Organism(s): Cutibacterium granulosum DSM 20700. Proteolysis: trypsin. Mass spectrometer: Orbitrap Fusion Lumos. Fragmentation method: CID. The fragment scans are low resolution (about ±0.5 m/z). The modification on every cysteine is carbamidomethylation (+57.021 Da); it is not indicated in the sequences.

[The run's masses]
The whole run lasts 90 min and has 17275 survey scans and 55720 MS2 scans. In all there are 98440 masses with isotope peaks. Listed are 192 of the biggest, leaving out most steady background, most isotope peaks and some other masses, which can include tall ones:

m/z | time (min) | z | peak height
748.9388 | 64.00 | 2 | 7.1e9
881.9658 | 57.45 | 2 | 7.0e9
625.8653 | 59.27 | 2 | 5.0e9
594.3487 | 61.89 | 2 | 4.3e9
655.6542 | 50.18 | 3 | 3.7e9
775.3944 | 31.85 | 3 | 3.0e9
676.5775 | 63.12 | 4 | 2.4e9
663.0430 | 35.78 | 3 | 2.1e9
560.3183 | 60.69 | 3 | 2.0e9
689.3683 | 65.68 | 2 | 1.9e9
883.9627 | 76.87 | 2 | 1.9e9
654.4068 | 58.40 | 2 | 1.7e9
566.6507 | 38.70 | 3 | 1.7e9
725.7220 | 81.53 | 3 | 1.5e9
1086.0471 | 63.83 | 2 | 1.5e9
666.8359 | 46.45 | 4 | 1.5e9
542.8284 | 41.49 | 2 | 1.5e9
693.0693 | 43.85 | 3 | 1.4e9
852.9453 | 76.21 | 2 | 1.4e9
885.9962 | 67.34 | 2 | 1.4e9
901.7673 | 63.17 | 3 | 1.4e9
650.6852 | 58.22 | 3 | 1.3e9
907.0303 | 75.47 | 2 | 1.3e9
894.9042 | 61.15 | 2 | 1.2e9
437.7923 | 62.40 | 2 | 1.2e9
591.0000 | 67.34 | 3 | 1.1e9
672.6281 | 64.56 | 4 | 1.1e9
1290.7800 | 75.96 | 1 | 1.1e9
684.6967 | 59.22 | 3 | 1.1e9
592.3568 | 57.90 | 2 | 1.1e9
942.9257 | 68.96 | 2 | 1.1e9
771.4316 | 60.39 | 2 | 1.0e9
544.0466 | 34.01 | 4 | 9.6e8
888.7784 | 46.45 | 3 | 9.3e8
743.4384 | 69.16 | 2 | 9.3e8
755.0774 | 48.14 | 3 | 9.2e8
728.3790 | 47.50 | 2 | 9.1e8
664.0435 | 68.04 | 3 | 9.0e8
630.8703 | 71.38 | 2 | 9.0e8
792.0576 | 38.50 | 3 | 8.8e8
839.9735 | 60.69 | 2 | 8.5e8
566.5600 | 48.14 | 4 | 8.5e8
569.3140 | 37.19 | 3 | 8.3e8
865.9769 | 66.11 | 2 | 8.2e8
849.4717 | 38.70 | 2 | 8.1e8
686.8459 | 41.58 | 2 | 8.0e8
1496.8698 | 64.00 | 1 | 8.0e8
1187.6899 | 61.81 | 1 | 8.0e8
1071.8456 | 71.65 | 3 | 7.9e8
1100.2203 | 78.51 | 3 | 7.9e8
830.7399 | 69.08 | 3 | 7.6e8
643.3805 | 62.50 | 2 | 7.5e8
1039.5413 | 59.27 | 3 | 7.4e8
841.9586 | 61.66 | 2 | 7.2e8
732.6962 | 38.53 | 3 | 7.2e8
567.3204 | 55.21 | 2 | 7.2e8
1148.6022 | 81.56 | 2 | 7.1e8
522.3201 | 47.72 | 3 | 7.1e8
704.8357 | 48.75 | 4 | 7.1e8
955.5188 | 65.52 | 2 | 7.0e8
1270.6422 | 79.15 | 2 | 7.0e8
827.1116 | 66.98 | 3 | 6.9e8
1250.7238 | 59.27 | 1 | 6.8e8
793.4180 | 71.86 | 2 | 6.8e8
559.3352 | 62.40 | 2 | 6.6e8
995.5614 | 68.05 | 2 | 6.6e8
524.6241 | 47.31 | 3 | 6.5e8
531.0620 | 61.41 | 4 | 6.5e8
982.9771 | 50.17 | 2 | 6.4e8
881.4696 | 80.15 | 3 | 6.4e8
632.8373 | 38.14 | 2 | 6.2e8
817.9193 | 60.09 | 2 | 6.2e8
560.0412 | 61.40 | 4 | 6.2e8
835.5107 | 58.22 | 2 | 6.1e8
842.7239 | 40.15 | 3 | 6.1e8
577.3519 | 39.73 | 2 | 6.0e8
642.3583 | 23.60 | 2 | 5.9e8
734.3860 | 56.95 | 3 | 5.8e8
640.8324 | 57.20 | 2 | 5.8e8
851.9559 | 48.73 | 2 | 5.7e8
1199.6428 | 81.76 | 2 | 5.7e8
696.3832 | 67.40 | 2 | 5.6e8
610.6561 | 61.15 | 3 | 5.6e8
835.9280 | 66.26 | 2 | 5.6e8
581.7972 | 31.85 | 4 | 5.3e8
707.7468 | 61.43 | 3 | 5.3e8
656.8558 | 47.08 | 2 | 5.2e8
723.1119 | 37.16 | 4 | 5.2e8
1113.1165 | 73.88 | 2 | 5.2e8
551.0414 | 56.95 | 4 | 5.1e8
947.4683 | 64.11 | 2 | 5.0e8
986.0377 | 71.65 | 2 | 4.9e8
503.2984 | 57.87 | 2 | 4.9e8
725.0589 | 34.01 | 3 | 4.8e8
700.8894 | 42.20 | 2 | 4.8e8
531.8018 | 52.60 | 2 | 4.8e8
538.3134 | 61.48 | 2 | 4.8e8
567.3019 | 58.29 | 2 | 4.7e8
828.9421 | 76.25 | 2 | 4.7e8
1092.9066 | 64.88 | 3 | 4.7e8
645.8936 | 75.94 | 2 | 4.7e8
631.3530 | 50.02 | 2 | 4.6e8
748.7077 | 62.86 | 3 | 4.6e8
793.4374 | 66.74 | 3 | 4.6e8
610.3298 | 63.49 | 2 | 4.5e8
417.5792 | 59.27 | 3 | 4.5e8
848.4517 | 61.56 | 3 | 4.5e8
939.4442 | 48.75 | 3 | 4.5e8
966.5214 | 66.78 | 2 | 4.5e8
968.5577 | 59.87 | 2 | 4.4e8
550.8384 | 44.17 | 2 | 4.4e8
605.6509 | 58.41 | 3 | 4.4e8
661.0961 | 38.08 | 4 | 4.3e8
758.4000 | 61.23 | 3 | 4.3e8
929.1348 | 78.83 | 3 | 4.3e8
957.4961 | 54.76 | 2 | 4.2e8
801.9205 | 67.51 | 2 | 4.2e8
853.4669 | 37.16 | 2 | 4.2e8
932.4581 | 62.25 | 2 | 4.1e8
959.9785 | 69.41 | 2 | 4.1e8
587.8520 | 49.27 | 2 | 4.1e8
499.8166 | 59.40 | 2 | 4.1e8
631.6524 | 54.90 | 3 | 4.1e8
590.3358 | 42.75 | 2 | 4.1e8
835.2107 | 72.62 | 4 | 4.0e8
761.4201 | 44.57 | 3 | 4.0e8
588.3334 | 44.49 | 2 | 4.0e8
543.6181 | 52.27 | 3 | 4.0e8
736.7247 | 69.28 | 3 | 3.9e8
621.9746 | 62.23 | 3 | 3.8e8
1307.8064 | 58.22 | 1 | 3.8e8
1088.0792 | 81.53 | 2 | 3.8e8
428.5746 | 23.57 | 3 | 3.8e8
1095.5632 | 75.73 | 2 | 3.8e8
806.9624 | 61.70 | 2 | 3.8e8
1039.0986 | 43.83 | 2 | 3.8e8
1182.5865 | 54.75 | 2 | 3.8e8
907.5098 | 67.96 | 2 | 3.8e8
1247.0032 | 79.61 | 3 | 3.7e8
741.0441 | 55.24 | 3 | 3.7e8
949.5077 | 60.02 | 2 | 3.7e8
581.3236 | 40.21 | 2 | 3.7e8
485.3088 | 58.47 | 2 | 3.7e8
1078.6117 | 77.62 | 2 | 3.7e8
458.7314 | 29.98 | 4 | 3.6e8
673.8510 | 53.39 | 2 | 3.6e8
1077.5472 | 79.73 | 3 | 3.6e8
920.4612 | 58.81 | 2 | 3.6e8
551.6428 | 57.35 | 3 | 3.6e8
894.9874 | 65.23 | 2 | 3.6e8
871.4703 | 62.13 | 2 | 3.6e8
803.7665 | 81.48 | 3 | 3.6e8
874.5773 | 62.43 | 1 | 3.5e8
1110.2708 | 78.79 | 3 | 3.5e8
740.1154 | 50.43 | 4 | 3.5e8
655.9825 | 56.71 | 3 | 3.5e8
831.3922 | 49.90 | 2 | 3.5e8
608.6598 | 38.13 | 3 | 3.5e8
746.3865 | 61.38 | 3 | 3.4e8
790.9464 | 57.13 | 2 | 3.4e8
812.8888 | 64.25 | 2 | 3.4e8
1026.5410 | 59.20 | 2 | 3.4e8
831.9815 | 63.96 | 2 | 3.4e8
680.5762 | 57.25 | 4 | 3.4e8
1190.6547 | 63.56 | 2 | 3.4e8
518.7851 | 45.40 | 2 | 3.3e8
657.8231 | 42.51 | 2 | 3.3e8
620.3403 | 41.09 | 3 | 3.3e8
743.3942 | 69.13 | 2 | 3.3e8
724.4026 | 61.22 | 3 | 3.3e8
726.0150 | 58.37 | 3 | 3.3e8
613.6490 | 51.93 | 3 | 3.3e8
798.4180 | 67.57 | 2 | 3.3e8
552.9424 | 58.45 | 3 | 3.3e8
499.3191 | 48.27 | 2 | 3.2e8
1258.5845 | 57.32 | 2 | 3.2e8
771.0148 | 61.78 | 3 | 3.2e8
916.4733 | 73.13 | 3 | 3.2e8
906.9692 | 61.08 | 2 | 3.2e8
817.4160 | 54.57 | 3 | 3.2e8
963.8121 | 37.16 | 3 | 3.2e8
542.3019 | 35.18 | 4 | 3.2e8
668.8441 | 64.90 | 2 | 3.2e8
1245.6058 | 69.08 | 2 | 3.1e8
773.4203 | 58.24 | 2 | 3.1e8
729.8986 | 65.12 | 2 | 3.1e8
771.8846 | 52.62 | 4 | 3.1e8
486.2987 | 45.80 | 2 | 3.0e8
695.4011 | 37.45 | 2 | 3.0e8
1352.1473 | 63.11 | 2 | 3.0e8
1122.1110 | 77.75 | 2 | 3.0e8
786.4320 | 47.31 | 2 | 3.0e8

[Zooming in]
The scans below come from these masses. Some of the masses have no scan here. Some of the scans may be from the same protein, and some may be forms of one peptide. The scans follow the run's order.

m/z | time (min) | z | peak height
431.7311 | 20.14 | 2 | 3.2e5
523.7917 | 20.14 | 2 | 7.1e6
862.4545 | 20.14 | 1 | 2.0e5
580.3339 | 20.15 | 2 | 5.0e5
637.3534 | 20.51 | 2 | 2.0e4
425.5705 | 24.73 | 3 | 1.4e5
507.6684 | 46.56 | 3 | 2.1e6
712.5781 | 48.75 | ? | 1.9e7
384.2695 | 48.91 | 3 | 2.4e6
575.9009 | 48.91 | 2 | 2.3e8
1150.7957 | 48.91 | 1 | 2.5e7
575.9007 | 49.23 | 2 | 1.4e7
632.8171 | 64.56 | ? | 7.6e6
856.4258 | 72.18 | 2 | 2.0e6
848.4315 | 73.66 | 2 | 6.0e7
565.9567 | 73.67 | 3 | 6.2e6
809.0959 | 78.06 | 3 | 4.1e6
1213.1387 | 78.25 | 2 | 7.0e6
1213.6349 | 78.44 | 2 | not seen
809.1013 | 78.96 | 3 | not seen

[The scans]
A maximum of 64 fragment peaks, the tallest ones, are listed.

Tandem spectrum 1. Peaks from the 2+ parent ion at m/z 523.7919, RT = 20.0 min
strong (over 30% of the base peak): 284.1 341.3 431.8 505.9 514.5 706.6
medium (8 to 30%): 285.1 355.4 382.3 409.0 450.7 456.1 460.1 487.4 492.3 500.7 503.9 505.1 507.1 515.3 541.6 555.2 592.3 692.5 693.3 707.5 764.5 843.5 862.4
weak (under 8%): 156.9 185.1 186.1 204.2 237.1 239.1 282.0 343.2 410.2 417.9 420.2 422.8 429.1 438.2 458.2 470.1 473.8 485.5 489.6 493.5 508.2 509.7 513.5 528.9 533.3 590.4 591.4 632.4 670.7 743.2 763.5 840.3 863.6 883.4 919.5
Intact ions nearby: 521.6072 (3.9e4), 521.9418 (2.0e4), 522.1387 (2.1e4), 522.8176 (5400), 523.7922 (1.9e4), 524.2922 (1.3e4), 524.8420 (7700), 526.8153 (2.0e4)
Peptide: AIVAHVDHGK 99%
Source protein: Large ribosomal subunit assembly factor BipA (bipA, U1FAX6)
Fragment matches:
m/z 185.1: b_2
m/z 186.1: y_2-H2O
m/z 204.2: y_2
m/z 284.1: b_3
m/z 341.3: y_3
m/z 355.4: b_4
m/z 382.3: y_7²⁺
m/z 431.8: y_8²⁺
m/z 438.2: y_4-H2O
m/z 456.1: y_4
m/z 492.3: b_5
m/z 493.5: b_5 iso1
m/z 514.5: prec-H2O²⁺
m/z 555.2: y_5
m/z 591.4: b_6
m/z 692.5: y_6
m/z 706.6: b_7
m/z 707.5: b_7 iso1
m/z 763.5: y_7
m/z 843.5: b_8
m/z 862.4: y_8

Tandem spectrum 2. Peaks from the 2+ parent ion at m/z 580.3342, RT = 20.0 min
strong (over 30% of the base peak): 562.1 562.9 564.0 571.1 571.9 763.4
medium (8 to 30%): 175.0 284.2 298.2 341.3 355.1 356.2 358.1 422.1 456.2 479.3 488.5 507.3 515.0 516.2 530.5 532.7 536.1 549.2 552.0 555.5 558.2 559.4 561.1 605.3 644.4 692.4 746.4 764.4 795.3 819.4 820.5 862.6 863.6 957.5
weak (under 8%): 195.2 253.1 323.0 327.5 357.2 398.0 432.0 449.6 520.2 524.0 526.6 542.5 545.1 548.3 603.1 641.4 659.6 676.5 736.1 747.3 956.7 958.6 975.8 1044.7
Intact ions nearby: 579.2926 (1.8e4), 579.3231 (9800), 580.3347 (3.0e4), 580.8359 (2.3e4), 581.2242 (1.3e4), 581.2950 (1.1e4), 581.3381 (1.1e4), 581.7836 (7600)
Relative to scan 1, the neutral mass is about 113.08 Da heavier. The two peak together, so the shorter may have broken off the longer in the ion source. Recurring here: scan 1's y_3, y_4, y_5, y_6, y_7, y_8 and y_8²⁺. Shifted by that mass: that scan's b_2 to 298.2 (b_3 here), b_5 to 605.3 (b_6 here), b_7 to 819.4 (b_8 here), b_8 to 956.7 (b_9 here).
Peptide: IAIVAHVDHGK 99%
Source protein: Large ribosomal subunit assembly factor BipA (bipA, U1FAX6)
Fragment matches:
m/z 298.2: b_3
m/z 341.3: y_3
m/z 432.0: y_8²⁺
m/z 456.2: y_4
m/z 488.5: y_9²⁺
m/z 524.0: y_10²⁺
m/z 555.5: y_5
m/z 571.1: prec-H2O²⁺
m/z 605.3: b_6
m/z 676.5: a_7
m/z 692.4: y_6
m/z 746.4: y_7-NH3
m/z 747.3: y_7-NH3 iso1
m/z 763.4: y_7
m/z 764.4: y_7 iso1
m/z 819.4: b_8
m/z 820.5: b_8 iso1
m/z 862.6: y_8
m/z 863.6: y_8 iso1
m/z 956.7: b_9
m/z 957.5: y_9-H2O

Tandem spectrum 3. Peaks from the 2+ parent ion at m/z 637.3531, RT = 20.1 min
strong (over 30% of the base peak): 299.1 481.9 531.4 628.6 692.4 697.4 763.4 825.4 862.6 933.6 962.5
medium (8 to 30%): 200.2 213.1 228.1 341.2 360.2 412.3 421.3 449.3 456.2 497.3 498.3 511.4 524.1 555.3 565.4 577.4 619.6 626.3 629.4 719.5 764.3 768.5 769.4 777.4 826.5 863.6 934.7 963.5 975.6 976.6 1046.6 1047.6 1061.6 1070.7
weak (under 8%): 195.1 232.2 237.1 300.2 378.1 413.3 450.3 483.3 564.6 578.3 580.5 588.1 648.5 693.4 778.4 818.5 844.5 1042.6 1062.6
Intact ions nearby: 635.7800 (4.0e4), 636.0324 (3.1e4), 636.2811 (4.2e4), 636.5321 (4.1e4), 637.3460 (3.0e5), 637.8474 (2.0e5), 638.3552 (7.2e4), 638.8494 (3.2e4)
Compared with scan 2, the neutral mass is about 114.04 Da heavier. The peaks in common include scan 2's y_3, y_4, y_5, y_6, y_7, y_8 and y_10²⁺. Moved by the same mass: that scan's b_3 to 412.3 (b_4 here), b_6 to 719.5 (b_7 here), b_8 to 933.6 (b_9 here), b_9 to 1070.7 (b_10 here).
Peptide: NIAIVAHVDHGK 99%
Source protein: Large ribosomal subunit assembly factor BipA (bipA, U1FAX6)
Fragment matches:
m/z 200.2: a_2
m/z 228.1: b_2
m/z 299.1: b_3
m/z 341.2: y_3
m/z 412.3: b_4
m/z 413.3: b_4 iso1
m/z 456.2: y_4
m/z 483.3: a_5
m/z 511.4: b_5
m/z 524.1: y_10²⁺
m/z 555.3: y_5
m/z 565.4: b_6-NH3
m/z 580.5: y_11²⁺
m/z 628.6: prec-H2O²⁺
m/z 692.4: y_6
m/z 693.4: y_6 iso1
m/z 719.5: b_7
m/z 763.4: y_7
m/z 764.3: y_7 iso1
m/z 818.5: b_8
m/z 844.5: y_8-H2O
m/z 862.6: y_8
m/z 863.6: y_8 iso1
m/z 933.6: b_9
m/z 934.7: b_9 iso1
m/z 975.6: y_9
m/z 976.6: y_9 iso1
m/z 1042.6: a_10
m/z 1046.6: y_10
m/z 1070.7: b_10

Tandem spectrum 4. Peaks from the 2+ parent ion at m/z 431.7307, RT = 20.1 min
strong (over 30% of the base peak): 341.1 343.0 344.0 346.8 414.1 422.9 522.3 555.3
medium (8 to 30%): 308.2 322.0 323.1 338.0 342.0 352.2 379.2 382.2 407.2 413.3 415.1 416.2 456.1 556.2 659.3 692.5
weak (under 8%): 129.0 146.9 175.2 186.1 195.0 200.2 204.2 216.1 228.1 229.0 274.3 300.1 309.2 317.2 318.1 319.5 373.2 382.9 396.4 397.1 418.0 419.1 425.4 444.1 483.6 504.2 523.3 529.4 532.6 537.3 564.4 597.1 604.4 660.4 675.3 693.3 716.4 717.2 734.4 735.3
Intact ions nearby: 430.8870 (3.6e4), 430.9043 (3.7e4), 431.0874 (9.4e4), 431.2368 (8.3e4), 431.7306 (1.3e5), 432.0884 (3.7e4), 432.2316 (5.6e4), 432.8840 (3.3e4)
Compared with scan 1, the neutral mass is about 184.12 Da lighter. The two peak together, so the shorter may have broken off the longer in the ion source. The peaks in common include that scan's y_2, y_3, y_4, y_5, y_6 and y_7²⁺. Shifted by that mass: that scan's b_5 to 308.2 (b_3 here), b_6 to 407.2 (b_4 here), b_7 to 522.3 (b_5 here), b_8 to 659.3 (b_6 here).
Peptide: VAHVDHGK 99%
Source protein: Large ribosomal subunit assembly factor BipA (bipA, U1FAX6)
Fragment matches:
m/z 186.1: y_2-H2O
m/z 204.2: y_2
m/z 308.2: b_3
m/z 341.1: y_3
m/z 346.8: y_6²⁺
m/z 379.2: a_4
m/z 382.2: y_7²⁺
m/z 407.2: b_4
m/z 422.9: prec-H2O²⁺
m/z 456.1: y_4
m/z 504.2: b_5-H2O
m/z 522.3: b_5
m/z 523.3: b_5 iso1
m/z 537.3: y_5-H2O
m/z 555.3: y_5
m/z 556.2: y_5 iso1
m/z 659.3: b_6
m/z 660.4: b_6 iso1
m/z 675.3: y_6-NH3
m/z 692.5: y_6
m/z 693.3: y_6 iso1
m/z 716.4: b_7
m/z 717.2: b_7 iso1

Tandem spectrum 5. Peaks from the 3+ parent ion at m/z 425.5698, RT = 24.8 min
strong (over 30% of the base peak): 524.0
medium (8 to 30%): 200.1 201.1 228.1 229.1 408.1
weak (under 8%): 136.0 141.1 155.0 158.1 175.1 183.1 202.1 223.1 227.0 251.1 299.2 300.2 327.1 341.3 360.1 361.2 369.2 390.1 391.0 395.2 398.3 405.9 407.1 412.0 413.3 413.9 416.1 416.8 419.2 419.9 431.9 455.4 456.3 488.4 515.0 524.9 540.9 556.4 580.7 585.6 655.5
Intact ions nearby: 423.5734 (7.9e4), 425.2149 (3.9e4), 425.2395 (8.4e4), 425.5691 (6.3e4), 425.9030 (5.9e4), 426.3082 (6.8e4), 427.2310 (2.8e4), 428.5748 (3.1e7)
Compared with scan 2, this peptide measures about 115.03 Da heavier. Recurring here: scan 2's y_4, y_8²⁺, y_9²⁺ and y_10²⁺. Shifted by that mass: scan 2's b_3 to 413.3 (b_4 here).
Peptide: N[Deamidated]IAIVAHVDHGK 70% or NIAIVAHVDHGK via the M+1 peak 20%
Source protein: Large ribosomal subunit assembly factor BipA (bipA, U1FAX6)
Fragment matches under the best match:
m/z 300.2: b_3
m/z 395.2: b_4-H2O
m/z 413.3: b_4
m/z 431.9: y_8²⁺
m/z 456.3: y_4
m/z 488.4: y_9²⁺
m/z 524.0: y_10²⁺

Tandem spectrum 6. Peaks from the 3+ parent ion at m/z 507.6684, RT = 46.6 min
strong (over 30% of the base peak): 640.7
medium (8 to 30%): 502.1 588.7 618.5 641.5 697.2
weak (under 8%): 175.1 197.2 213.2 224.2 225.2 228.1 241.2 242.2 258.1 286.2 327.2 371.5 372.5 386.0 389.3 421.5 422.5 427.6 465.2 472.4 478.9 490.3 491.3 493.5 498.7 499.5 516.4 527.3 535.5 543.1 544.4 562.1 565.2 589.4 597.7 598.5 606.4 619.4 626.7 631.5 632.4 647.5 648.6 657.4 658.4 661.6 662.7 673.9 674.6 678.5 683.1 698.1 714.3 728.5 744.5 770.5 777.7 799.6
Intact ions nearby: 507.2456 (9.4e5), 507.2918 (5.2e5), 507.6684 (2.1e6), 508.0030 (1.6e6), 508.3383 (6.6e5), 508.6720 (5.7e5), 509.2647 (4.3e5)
Peptide: KLPLILVINKVDR 99%
Source protein: Large ribosomal subunit assembly factor BipA (bipA, U1FAX6)
Fragment matches:
m/z 175.1: y_1
m/z 242.2: b_2
m/z 478.9: y_8²⁺
m/z 502.1: prec-H2O³⁺
m/z 535.5: y_9²⁺
m/z 640.7: y_11²⁺
m/z 678.5: b_6
m/z 697.2: y_12²⁺
m/z 744.5: y_6

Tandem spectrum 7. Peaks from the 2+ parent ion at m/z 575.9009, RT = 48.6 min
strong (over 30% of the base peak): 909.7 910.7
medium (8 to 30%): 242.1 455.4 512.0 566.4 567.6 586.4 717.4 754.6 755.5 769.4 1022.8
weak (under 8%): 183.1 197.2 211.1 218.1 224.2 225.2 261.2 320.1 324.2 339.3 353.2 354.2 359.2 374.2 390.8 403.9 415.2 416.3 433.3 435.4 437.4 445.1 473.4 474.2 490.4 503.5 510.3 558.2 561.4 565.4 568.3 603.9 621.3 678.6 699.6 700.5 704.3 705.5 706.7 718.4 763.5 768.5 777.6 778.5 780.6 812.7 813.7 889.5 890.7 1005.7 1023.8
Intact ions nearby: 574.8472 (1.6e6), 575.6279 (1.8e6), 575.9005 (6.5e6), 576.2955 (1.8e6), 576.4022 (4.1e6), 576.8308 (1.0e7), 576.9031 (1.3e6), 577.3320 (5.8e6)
Relative to scan 6, this peptide measures about 370.20 Da lighter. Shared peaks include that scan's b_2 and b_6. Moved by the same mass, divided by the ion's charge: that scan's y_6 to 374.2 (y_3 here), y_12²⁺ to 512.0 (y_9²⁺ here).
Peptide: KLPLILVINK 99%
Source protein: Large ribosomal subunit assembly factor BipA (bipA, U1FAX6)
Fragment matches:
m/z 224.2: b_2-H2O
m/z 242.1: b_2
m/z 261.2: y_2
m/z 339.3: b_3
m/z 374.2: y_3
m/z 435.4: b_4-NH3
m/z 455.4: y_4-H2O or y_8²⁺
m/z 473.4: y_4
m/z 512.0: y_9²⁺
m/z 565.4: b_5
m/z 586.4: y_5
m/z 678.6: b_6
m/z 699.6: y_6
m/z 777.6: b_7
m/z 778.5: b_7 iso1
m/z 812.7: y_7
m/z 890.7: b_8
m/z 909.7: y_8
m/z 910.7: y_8 iso1
m/z 1005.7: y_9-NH3
m/z 1022.8: y_9
m/z 1023.8: y_9 iso1

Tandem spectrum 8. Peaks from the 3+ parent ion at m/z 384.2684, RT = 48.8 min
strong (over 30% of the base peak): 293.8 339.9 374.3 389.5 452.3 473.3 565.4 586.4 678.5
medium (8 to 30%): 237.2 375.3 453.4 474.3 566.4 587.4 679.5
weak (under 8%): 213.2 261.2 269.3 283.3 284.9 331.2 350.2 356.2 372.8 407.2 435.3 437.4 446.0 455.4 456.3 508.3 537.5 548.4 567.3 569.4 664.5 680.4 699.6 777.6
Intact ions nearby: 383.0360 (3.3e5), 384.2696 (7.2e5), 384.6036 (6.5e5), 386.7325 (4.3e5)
Same neutral mass as scan 7, at another charge and at about the same time. Recurring here: scan 7's b_5, b_6, b_7, y_2, y_3, y_4 and y_5.
Peptide: KLPLILVINK 99%
Source protein: Large ribosomal subunit assembly factor BipA (bipA, U1FAX6)
Fragment matches:
m/z 237.2: y_4²⁺
m/z 261.2: y_2
m/z 283.3: b_5²⁺
m/z 293.8: y_5²⁺
m/z 339.9: b_6²⁺
m/z 374.3: y_3
m/z 375.3: y_3 iso1
m/z 389.5: b_7²⁺
m/z 446.0: b_8²⁺
m/z 452.3: b_4
m/z 453.4: b_4 iso1
m/z 456.3: y_4-NH3
m/z 473.3: y_4
m/z 474.3: y_4 iso1
m/z 548.4: b_5-NH3
m/z 565.4: b_5
m/z 566.4: b_5 iso1
m/z 586.4: y_5
m/z 587.4: y_5 iso1
m/z 678.5: b_6
m/z 679.5: b_6 iso1
m/z 777.6: b_7

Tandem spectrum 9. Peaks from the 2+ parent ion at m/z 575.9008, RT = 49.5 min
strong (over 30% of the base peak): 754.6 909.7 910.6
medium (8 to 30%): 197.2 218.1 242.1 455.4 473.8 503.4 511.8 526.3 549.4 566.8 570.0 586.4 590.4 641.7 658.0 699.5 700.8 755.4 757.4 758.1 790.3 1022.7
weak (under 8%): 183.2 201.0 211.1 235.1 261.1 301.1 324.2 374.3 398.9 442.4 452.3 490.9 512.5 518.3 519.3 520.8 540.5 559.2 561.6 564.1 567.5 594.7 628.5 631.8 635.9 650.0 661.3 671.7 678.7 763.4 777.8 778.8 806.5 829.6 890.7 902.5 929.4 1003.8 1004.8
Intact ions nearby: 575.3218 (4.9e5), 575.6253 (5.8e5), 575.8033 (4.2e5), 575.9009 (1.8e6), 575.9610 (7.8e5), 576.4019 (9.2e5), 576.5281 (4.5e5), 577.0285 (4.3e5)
The same precursor as scan 7. Shared peaks include that scan's b_8, y_2, y_3, y_5, y_6, y_8, y_9 and y_9²⁺.
Peptide: KLPLILVINK 99%
Source protein: Large ribosomal subunit assembly factor BipA (bipA, U1FAX6)
Fragment matches:
m/z 242.1: b_2
m/z 261.1: y_2
m/z 374.3: y_3
m/z 452.3: b_4
m/z 455.4: y_8²⁺ or y_4-H2O
m/z 511.8: y_9²⁺
m/z 566.8: prec-H2O²⁺
m/z 586.4: y_5
m/z 699.5: y_6
m/z 890.7: b_8
m/z 909.7: y_8
m/z 910.6: y_8 iso1
m/z 1022.7: y_9

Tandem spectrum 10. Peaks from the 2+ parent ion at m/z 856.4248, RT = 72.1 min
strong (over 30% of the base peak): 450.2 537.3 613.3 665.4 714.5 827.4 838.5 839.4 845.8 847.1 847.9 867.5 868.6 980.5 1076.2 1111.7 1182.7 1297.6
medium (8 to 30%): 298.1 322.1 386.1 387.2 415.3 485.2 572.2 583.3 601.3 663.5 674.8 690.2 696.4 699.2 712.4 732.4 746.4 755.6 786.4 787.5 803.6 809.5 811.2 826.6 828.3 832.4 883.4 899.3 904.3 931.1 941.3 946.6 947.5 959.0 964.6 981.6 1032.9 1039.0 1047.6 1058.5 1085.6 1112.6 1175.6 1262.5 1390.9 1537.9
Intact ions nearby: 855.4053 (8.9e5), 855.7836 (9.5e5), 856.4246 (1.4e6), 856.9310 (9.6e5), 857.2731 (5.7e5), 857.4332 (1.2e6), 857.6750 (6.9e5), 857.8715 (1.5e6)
Peptide: TTLVDAMLW[Oxidation]QSGAFR 99%
Source protein: Large ribosomal subunit assembly factor BipA (bipA, U1FAX6)
Fragment matches:
m/z 298.1: b_3-H2O
m/z 322.1: y_2
m/z 415.3: b_4
m/z 450.2: y_4
m/z 537.3: y_5
m/z 583.3: b_6-H2O
m/z 601.3: b_6
m/z 665.4: y_6
m/z 699.2: y_12²⁺
m/z 732.4: b_7
m/z 755.6: y_13²⁺
m/z 847.1: prec-H2O²⁺
m/z 867.5: y_7
m/z 868.6: y_7 iso1
m/z 980.5: y_8
m/z 981.6: y_8 iso1
m/z 1047.6: b_9
m/z 1111.7: y_9
m/z 1112.6: y_9 iso1
m/z 1175.6: b_10
m/z 1182.7: y_10
m/z 1297.6: y_11
m/z 1537.9: b_14

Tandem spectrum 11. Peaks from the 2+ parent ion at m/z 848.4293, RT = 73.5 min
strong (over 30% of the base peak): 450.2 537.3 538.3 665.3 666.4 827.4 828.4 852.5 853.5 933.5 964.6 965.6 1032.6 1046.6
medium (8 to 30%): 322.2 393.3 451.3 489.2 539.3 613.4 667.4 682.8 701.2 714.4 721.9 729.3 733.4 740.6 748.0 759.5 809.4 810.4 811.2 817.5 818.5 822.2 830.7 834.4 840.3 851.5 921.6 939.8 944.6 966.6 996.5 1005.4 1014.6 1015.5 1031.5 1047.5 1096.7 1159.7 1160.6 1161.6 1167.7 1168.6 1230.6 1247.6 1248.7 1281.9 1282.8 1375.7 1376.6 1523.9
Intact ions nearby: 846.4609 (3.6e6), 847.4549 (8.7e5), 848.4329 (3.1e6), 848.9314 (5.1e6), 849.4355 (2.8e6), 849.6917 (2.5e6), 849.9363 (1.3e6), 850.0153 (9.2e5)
Compared with scan 10, this peptide measures about 15.99 Da lighter. The peaks in common include scan 10's y_2, y_4, y_5 and y_6. Moved by the same mass: scan 10's b_9 to 1031.5, b_10 to 1159.7, y_7 to 851.5, y_8 to 964.6.
Peptide: TTLVDAMLWQSGAFR 99%
Source protein: Large ribosomal subunit assembly factor BipA (bipA, U1FAX6)
Fragment matches:
m/z 322.2: y_2
m/z 393.3: y_3
m/z 450.2: y_4
m/z 537.3: y_5
m/z 665.3: y_6
m/z 714.4: b_7-H2O
m/z 827.4: b_8-H2O
m/z 834.4: y_7-NH3
m/z 851.5: y_7
m/z 964.6: y_8
m/z 1031.5: b_9
m/z 1159.7: b_10

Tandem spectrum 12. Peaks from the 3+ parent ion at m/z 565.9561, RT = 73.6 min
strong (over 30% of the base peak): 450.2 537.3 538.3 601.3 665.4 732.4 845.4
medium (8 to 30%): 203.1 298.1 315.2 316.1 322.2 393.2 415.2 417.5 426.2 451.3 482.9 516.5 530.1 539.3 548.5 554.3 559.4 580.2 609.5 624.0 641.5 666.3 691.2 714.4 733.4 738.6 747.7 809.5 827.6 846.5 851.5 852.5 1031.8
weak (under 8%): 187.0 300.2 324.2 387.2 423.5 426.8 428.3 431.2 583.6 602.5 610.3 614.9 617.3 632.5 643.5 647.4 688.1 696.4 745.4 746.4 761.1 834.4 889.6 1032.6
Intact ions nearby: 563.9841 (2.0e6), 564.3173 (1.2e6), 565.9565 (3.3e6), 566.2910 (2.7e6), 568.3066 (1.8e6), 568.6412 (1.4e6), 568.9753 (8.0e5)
Same neutral mass as scan 11, in a different charge state and at about the same time. Recurring here: scan 11's y_2, y_3, y_4, y_5, y_6 and y_7.
Peptide: TTLVDAMLWQSGAFR 99%
Source protein: Large ribosomal subunit assembly factor BipA (bipA, U1FAX6)
Fragment matches:
m/z 203.1: b_2
m/z 298.1: b_3-H2O
m/z 322.2: y_2
m/z 393.2: y_3
m/z 415.2: b_4
m/z 423.5: b_8²⁺
m/z 426.2: y_7²⁺
m/z 450.2: y_4
m/z 451.3: y_4 iso1
m/z 482.9: y_8²⁺
m/z 516.5: b_9²⁺
m/z 537.3: y_5
m/z 538.3: y_5 iso1
m/z 548.5: y_9²⁺
m/z 580.2: b_10²⁺
m/z 601.3: b_6
m/z 602.5: b_6 iso1
m/z 614.9: b_11-H2O²⁺
m/z 624.0: b_11²⁺
m/z 641.5: y_11²⁺
m/z 647.4: y_6-H2O
m/z 665.4: y_6
m/z 666.3: y_6 iso1
m/z 688.1: b_13²⁺
m/z 691.2: y_12²⁺
m/z 732.4: b_7
m/z 733.4: b_7 iso1
m/z 747.7: y_13²⁺
m/z 834.4: y_7-NH3
m/z 845.4: b_8
m/z 846.5: b_8 iso1
m/z 851.5: y_7
m/z 852.5: y_7 iso1

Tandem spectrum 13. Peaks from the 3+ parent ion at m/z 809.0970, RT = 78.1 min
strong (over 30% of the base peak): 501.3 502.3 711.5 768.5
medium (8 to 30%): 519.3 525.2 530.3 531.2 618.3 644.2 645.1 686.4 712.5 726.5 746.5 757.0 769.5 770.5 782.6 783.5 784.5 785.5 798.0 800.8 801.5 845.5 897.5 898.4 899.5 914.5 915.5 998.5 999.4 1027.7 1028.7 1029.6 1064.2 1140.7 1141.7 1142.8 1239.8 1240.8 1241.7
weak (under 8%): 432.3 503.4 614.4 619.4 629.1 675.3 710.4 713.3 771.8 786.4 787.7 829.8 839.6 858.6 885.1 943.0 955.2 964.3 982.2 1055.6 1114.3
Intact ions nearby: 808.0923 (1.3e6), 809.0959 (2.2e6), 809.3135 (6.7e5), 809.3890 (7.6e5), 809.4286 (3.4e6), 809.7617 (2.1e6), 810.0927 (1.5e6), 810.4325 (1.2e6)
Peptide: GLEMVDGVILLVDSSEGPLPQTR 99%
Source protein: Large ribosomal subunit assembly factor BipA (bipA, U1FAX6)
Fragment matches:
m/z 501.3: y_4
m/z 502.3: y_4 iso1
m/z 530.3: b_5
m/z 614.4: y_5
m/z 711.5: y_6
m/z 712.5: y_6 iso1
m/z 768.5: y_7
m/z 769.5: y_7 iso1
m/z 783.5: b_8-H2O
m/z 784.5: b_8-H2O iso1
m/z 801.5: b_8
m/z 897.5: y_8
m/z 914.5: b_9
m/z 1027.7: b_10
m/z 1140.7: b_11
m/z 1239.8: b_12

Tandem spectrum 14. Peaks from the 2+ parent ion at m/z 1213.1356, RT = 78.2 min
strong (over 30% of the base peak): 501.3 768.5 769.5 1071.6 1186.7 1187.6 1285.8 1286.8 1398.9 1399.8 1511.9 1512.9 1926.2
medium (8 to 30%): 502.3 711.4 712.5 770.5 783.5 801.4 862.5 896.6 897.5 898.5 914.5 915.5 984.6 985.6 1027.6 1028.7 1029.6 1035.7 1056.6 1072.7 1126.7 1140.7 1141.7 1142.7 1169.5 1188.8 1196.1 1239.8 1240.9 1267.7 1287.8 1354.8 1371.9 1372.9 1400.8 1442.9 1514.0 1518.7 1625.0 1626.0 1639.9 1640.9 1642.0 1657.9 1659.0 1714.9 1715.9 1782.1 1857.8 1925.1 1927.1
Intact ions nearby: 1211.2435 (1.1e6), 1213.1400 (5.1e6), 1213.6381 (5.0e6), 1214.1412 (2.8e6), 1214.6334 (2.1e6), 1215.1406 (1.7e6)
Same neutral mass as scan 13, at another charge and at about the same time. Recurring here: scan 13's b_9, b_10, b_11, b_12, y_4, y_6, y_7 and y_8.
Peptide: GLEMVDGVILLVDSSEGPLPQTR 99%
Source protein: Large ribosomal subunit assembly factor BipA (bipA, U1FAX6)
Fragment matches:
m/z 501.3: y_4
m/z 711.4: y_6
m/z 712.5: y_6 iso1
m/z 768.5: y_7
m/z 769.5: y_7 iso1
m/z 783.5: b_8-H2O
m/z 801.4: b_8
m/z 862.5: y_16²⁺
m/z 896.6: b_9-H2O
m/z 897.5: y_8
m/z 898.5: y_8 iso1
m/z 914.5: b_9
m/z 915.5: b_9 iso1
m/z 984.6: y_9
m/z 985.6: y_9 iso1
m/z 1027.6: b_10
m/z 1071.6: y_10
m/z 1072.7: y_10 iso1
m/z 1140.7: b_11
m/z 1141.7: b_11 iso1
m/z 1186.7: y_11
m/z 1187.6: y_11 iso1
m/z 1239.8: b_12
m/z 1240.9: b_12 iso1
m/z 1267.7: y_12-H2O
m/z 1285.8: y_12
m/z 1286.8: y_12 iso1
m/z 1354.8: b_13
m/z 1398.9: y_13
m/z 1399.8: y_13 iso1
m/z 1511.9: y_14
m/z 1512.9: y_14 iso1
m/z 1625.0: y_15
m/z 1626.0: y_15 iso1
m/z 1639.9: b_16-H2O
m/z 1657.9: b_16
m/z 1659.0: b_16 iso1
m/z 1714.9: b_17
m/z 1715.9: b_17 iso1
m/z 1925.1: b_19
m/z 1926.2: b_19 iso1

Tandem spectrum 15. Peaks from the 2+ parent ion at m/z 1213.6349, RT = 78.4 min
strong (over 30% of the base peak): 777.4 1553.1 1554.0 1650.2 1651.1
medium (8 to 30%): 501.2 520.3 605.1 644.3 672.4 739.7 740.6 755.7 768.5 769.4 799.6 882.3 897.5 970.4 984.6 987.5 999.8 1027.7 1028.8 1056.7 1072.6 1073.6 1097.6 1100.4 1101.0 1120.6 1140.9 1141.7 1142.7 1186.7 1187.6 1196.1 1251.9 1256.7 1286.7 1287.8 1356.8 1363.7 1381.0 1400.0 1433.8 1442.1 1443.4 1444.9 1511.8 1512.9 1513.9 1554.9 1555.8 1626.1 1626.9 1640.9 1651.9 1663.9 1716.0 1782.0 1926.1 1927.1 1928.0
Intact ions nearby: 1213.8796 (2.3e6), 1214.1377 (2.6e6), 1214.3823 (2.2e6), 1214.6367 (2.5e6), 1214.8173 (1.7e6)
Peptide: GLEMVDGVILLVDSSEGPLPQ[Deamidated]TR 60%
Source protein: Large ribosomal subunit assembly factor BipA (bipA, U1FAX6), if the peptide is right
Fragment matches:
m/z 1027.7: b_10
m/z 1028.8: b_10 iso1
m/z 1072.6: y_10
m/z 1073.6: y_10 iso1
m/z 1140.9: b_11
m/z 1187.6: y_11
m/z 1286.7: y_12
m/z 1512.9: y_14
m/z 1513.9: y_14 iso1
m/z 1626.1: y_15
m/z 1626.9: y_15 iso1
m/z 1782.0: y_17

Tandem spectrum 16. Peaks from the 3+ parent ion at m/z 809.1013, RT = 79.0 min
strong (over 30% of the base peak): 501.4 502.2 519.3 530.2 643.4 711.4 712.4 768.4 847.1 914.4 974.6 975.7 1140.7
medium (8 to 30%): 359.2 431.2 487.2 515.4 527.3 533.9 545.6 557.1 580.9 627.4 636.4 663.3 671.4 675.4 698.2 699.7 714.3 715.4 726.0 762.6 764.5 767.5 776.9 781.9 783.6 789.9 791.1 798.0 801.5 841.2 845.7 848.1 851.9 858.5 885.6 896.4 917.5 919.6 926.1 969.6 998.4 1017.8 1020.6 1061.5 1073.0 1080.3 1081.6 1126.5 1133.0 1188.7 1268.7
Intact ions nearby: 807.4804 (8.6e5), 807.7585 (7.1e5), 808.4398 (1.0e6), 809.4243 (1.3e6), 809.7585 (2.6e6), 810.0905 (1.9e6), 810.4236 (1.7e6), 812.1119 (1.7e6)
The same precursor as scan 13. Recurring here: that scan's b_5, b_8, b_9, b_11, y_4, y_6 and y_7.
Peptide: GLEMVDGVILLVDSSEGPLPQTR 90%
Source protein: Large ribosomal subunit assembly factor BipA (bipA, U1FAX6)
Fragment matches:
m/z 431.2: b_4
m/z 501.4: y_4
m/z 502.2: y_4 iso1
m/z 530.2: b_5
m/z 643.4: y_12²⁺
m/z 711.4: y_6
m/z 768.4: y_7
m/z 801.5: b_8
m/z 896.4: b_9-H2O
m/z 914.4: b_9
m/z 998.4: y_19²⁺
m/z 1140.7: b_11

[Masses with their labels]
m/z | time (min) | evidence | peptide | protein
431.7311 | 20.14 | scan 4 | VAHVDHGK | bipA
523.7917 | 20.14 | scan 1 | AIVAHVDHGK | bipA
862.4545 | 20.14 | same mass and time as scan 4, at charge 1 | VAHVDHGK | bipA
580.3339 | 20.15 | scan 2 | IAIVAHVDHGK | bipA
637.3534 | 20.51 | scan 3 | NIAIVAHVDHGK | bipA
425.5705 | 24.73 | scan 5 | N[Deamidated]IAIVAHVDHGK (uncertain) | bipA
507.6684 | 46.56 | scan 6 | KLPLILVINKVDR | bipA
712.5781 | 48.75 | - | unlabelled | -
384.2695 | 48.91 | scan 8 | KLPLILVINK | bipA
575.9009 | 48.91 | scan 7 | KLPLILVINK | bipA
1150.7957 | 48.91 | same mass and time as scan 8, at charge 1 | KLPLILVINK | bipA
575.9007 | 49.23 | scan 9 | KLPLILVINK | bipA
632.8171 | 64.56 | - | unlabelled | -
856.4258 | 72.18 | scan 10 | TTLVDAMLW[Oxidation]QSGAFR | bipA
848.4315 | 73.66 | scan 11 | TTLVDAMLWQSGAFR | bipA
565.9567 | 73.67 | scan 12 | TTLVDAMLWQSGAFR | bipA
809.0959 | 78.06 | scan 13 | GLEMVDGVILLVDSSEGPLPQTR | bipA
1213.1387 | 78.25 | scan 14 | GLEMVDGVILLVDSSEGPLPQTR | bipA
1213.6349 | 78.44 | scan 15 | GLEMVDGVILLVDSSEGPLPQ[Deamidated]TR (uncertain) | bipA, if the peptide is right
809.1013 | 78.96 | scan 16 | GLEMVDGVILLVDSSEGPLPQTR | bipA

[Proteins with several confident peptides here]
- Scans 1, 2, 3, 4, 5, 6, 7, 8, 9, 10, 11, 12, 13, 14 and 16: 8 peptides of Large ribosomal subunit assembly factor BipA (bipA, U1FAX6). These scans cover residues 9-35, 95-117 and 127-139 of its 620 residues. Scan 15 may belong here too.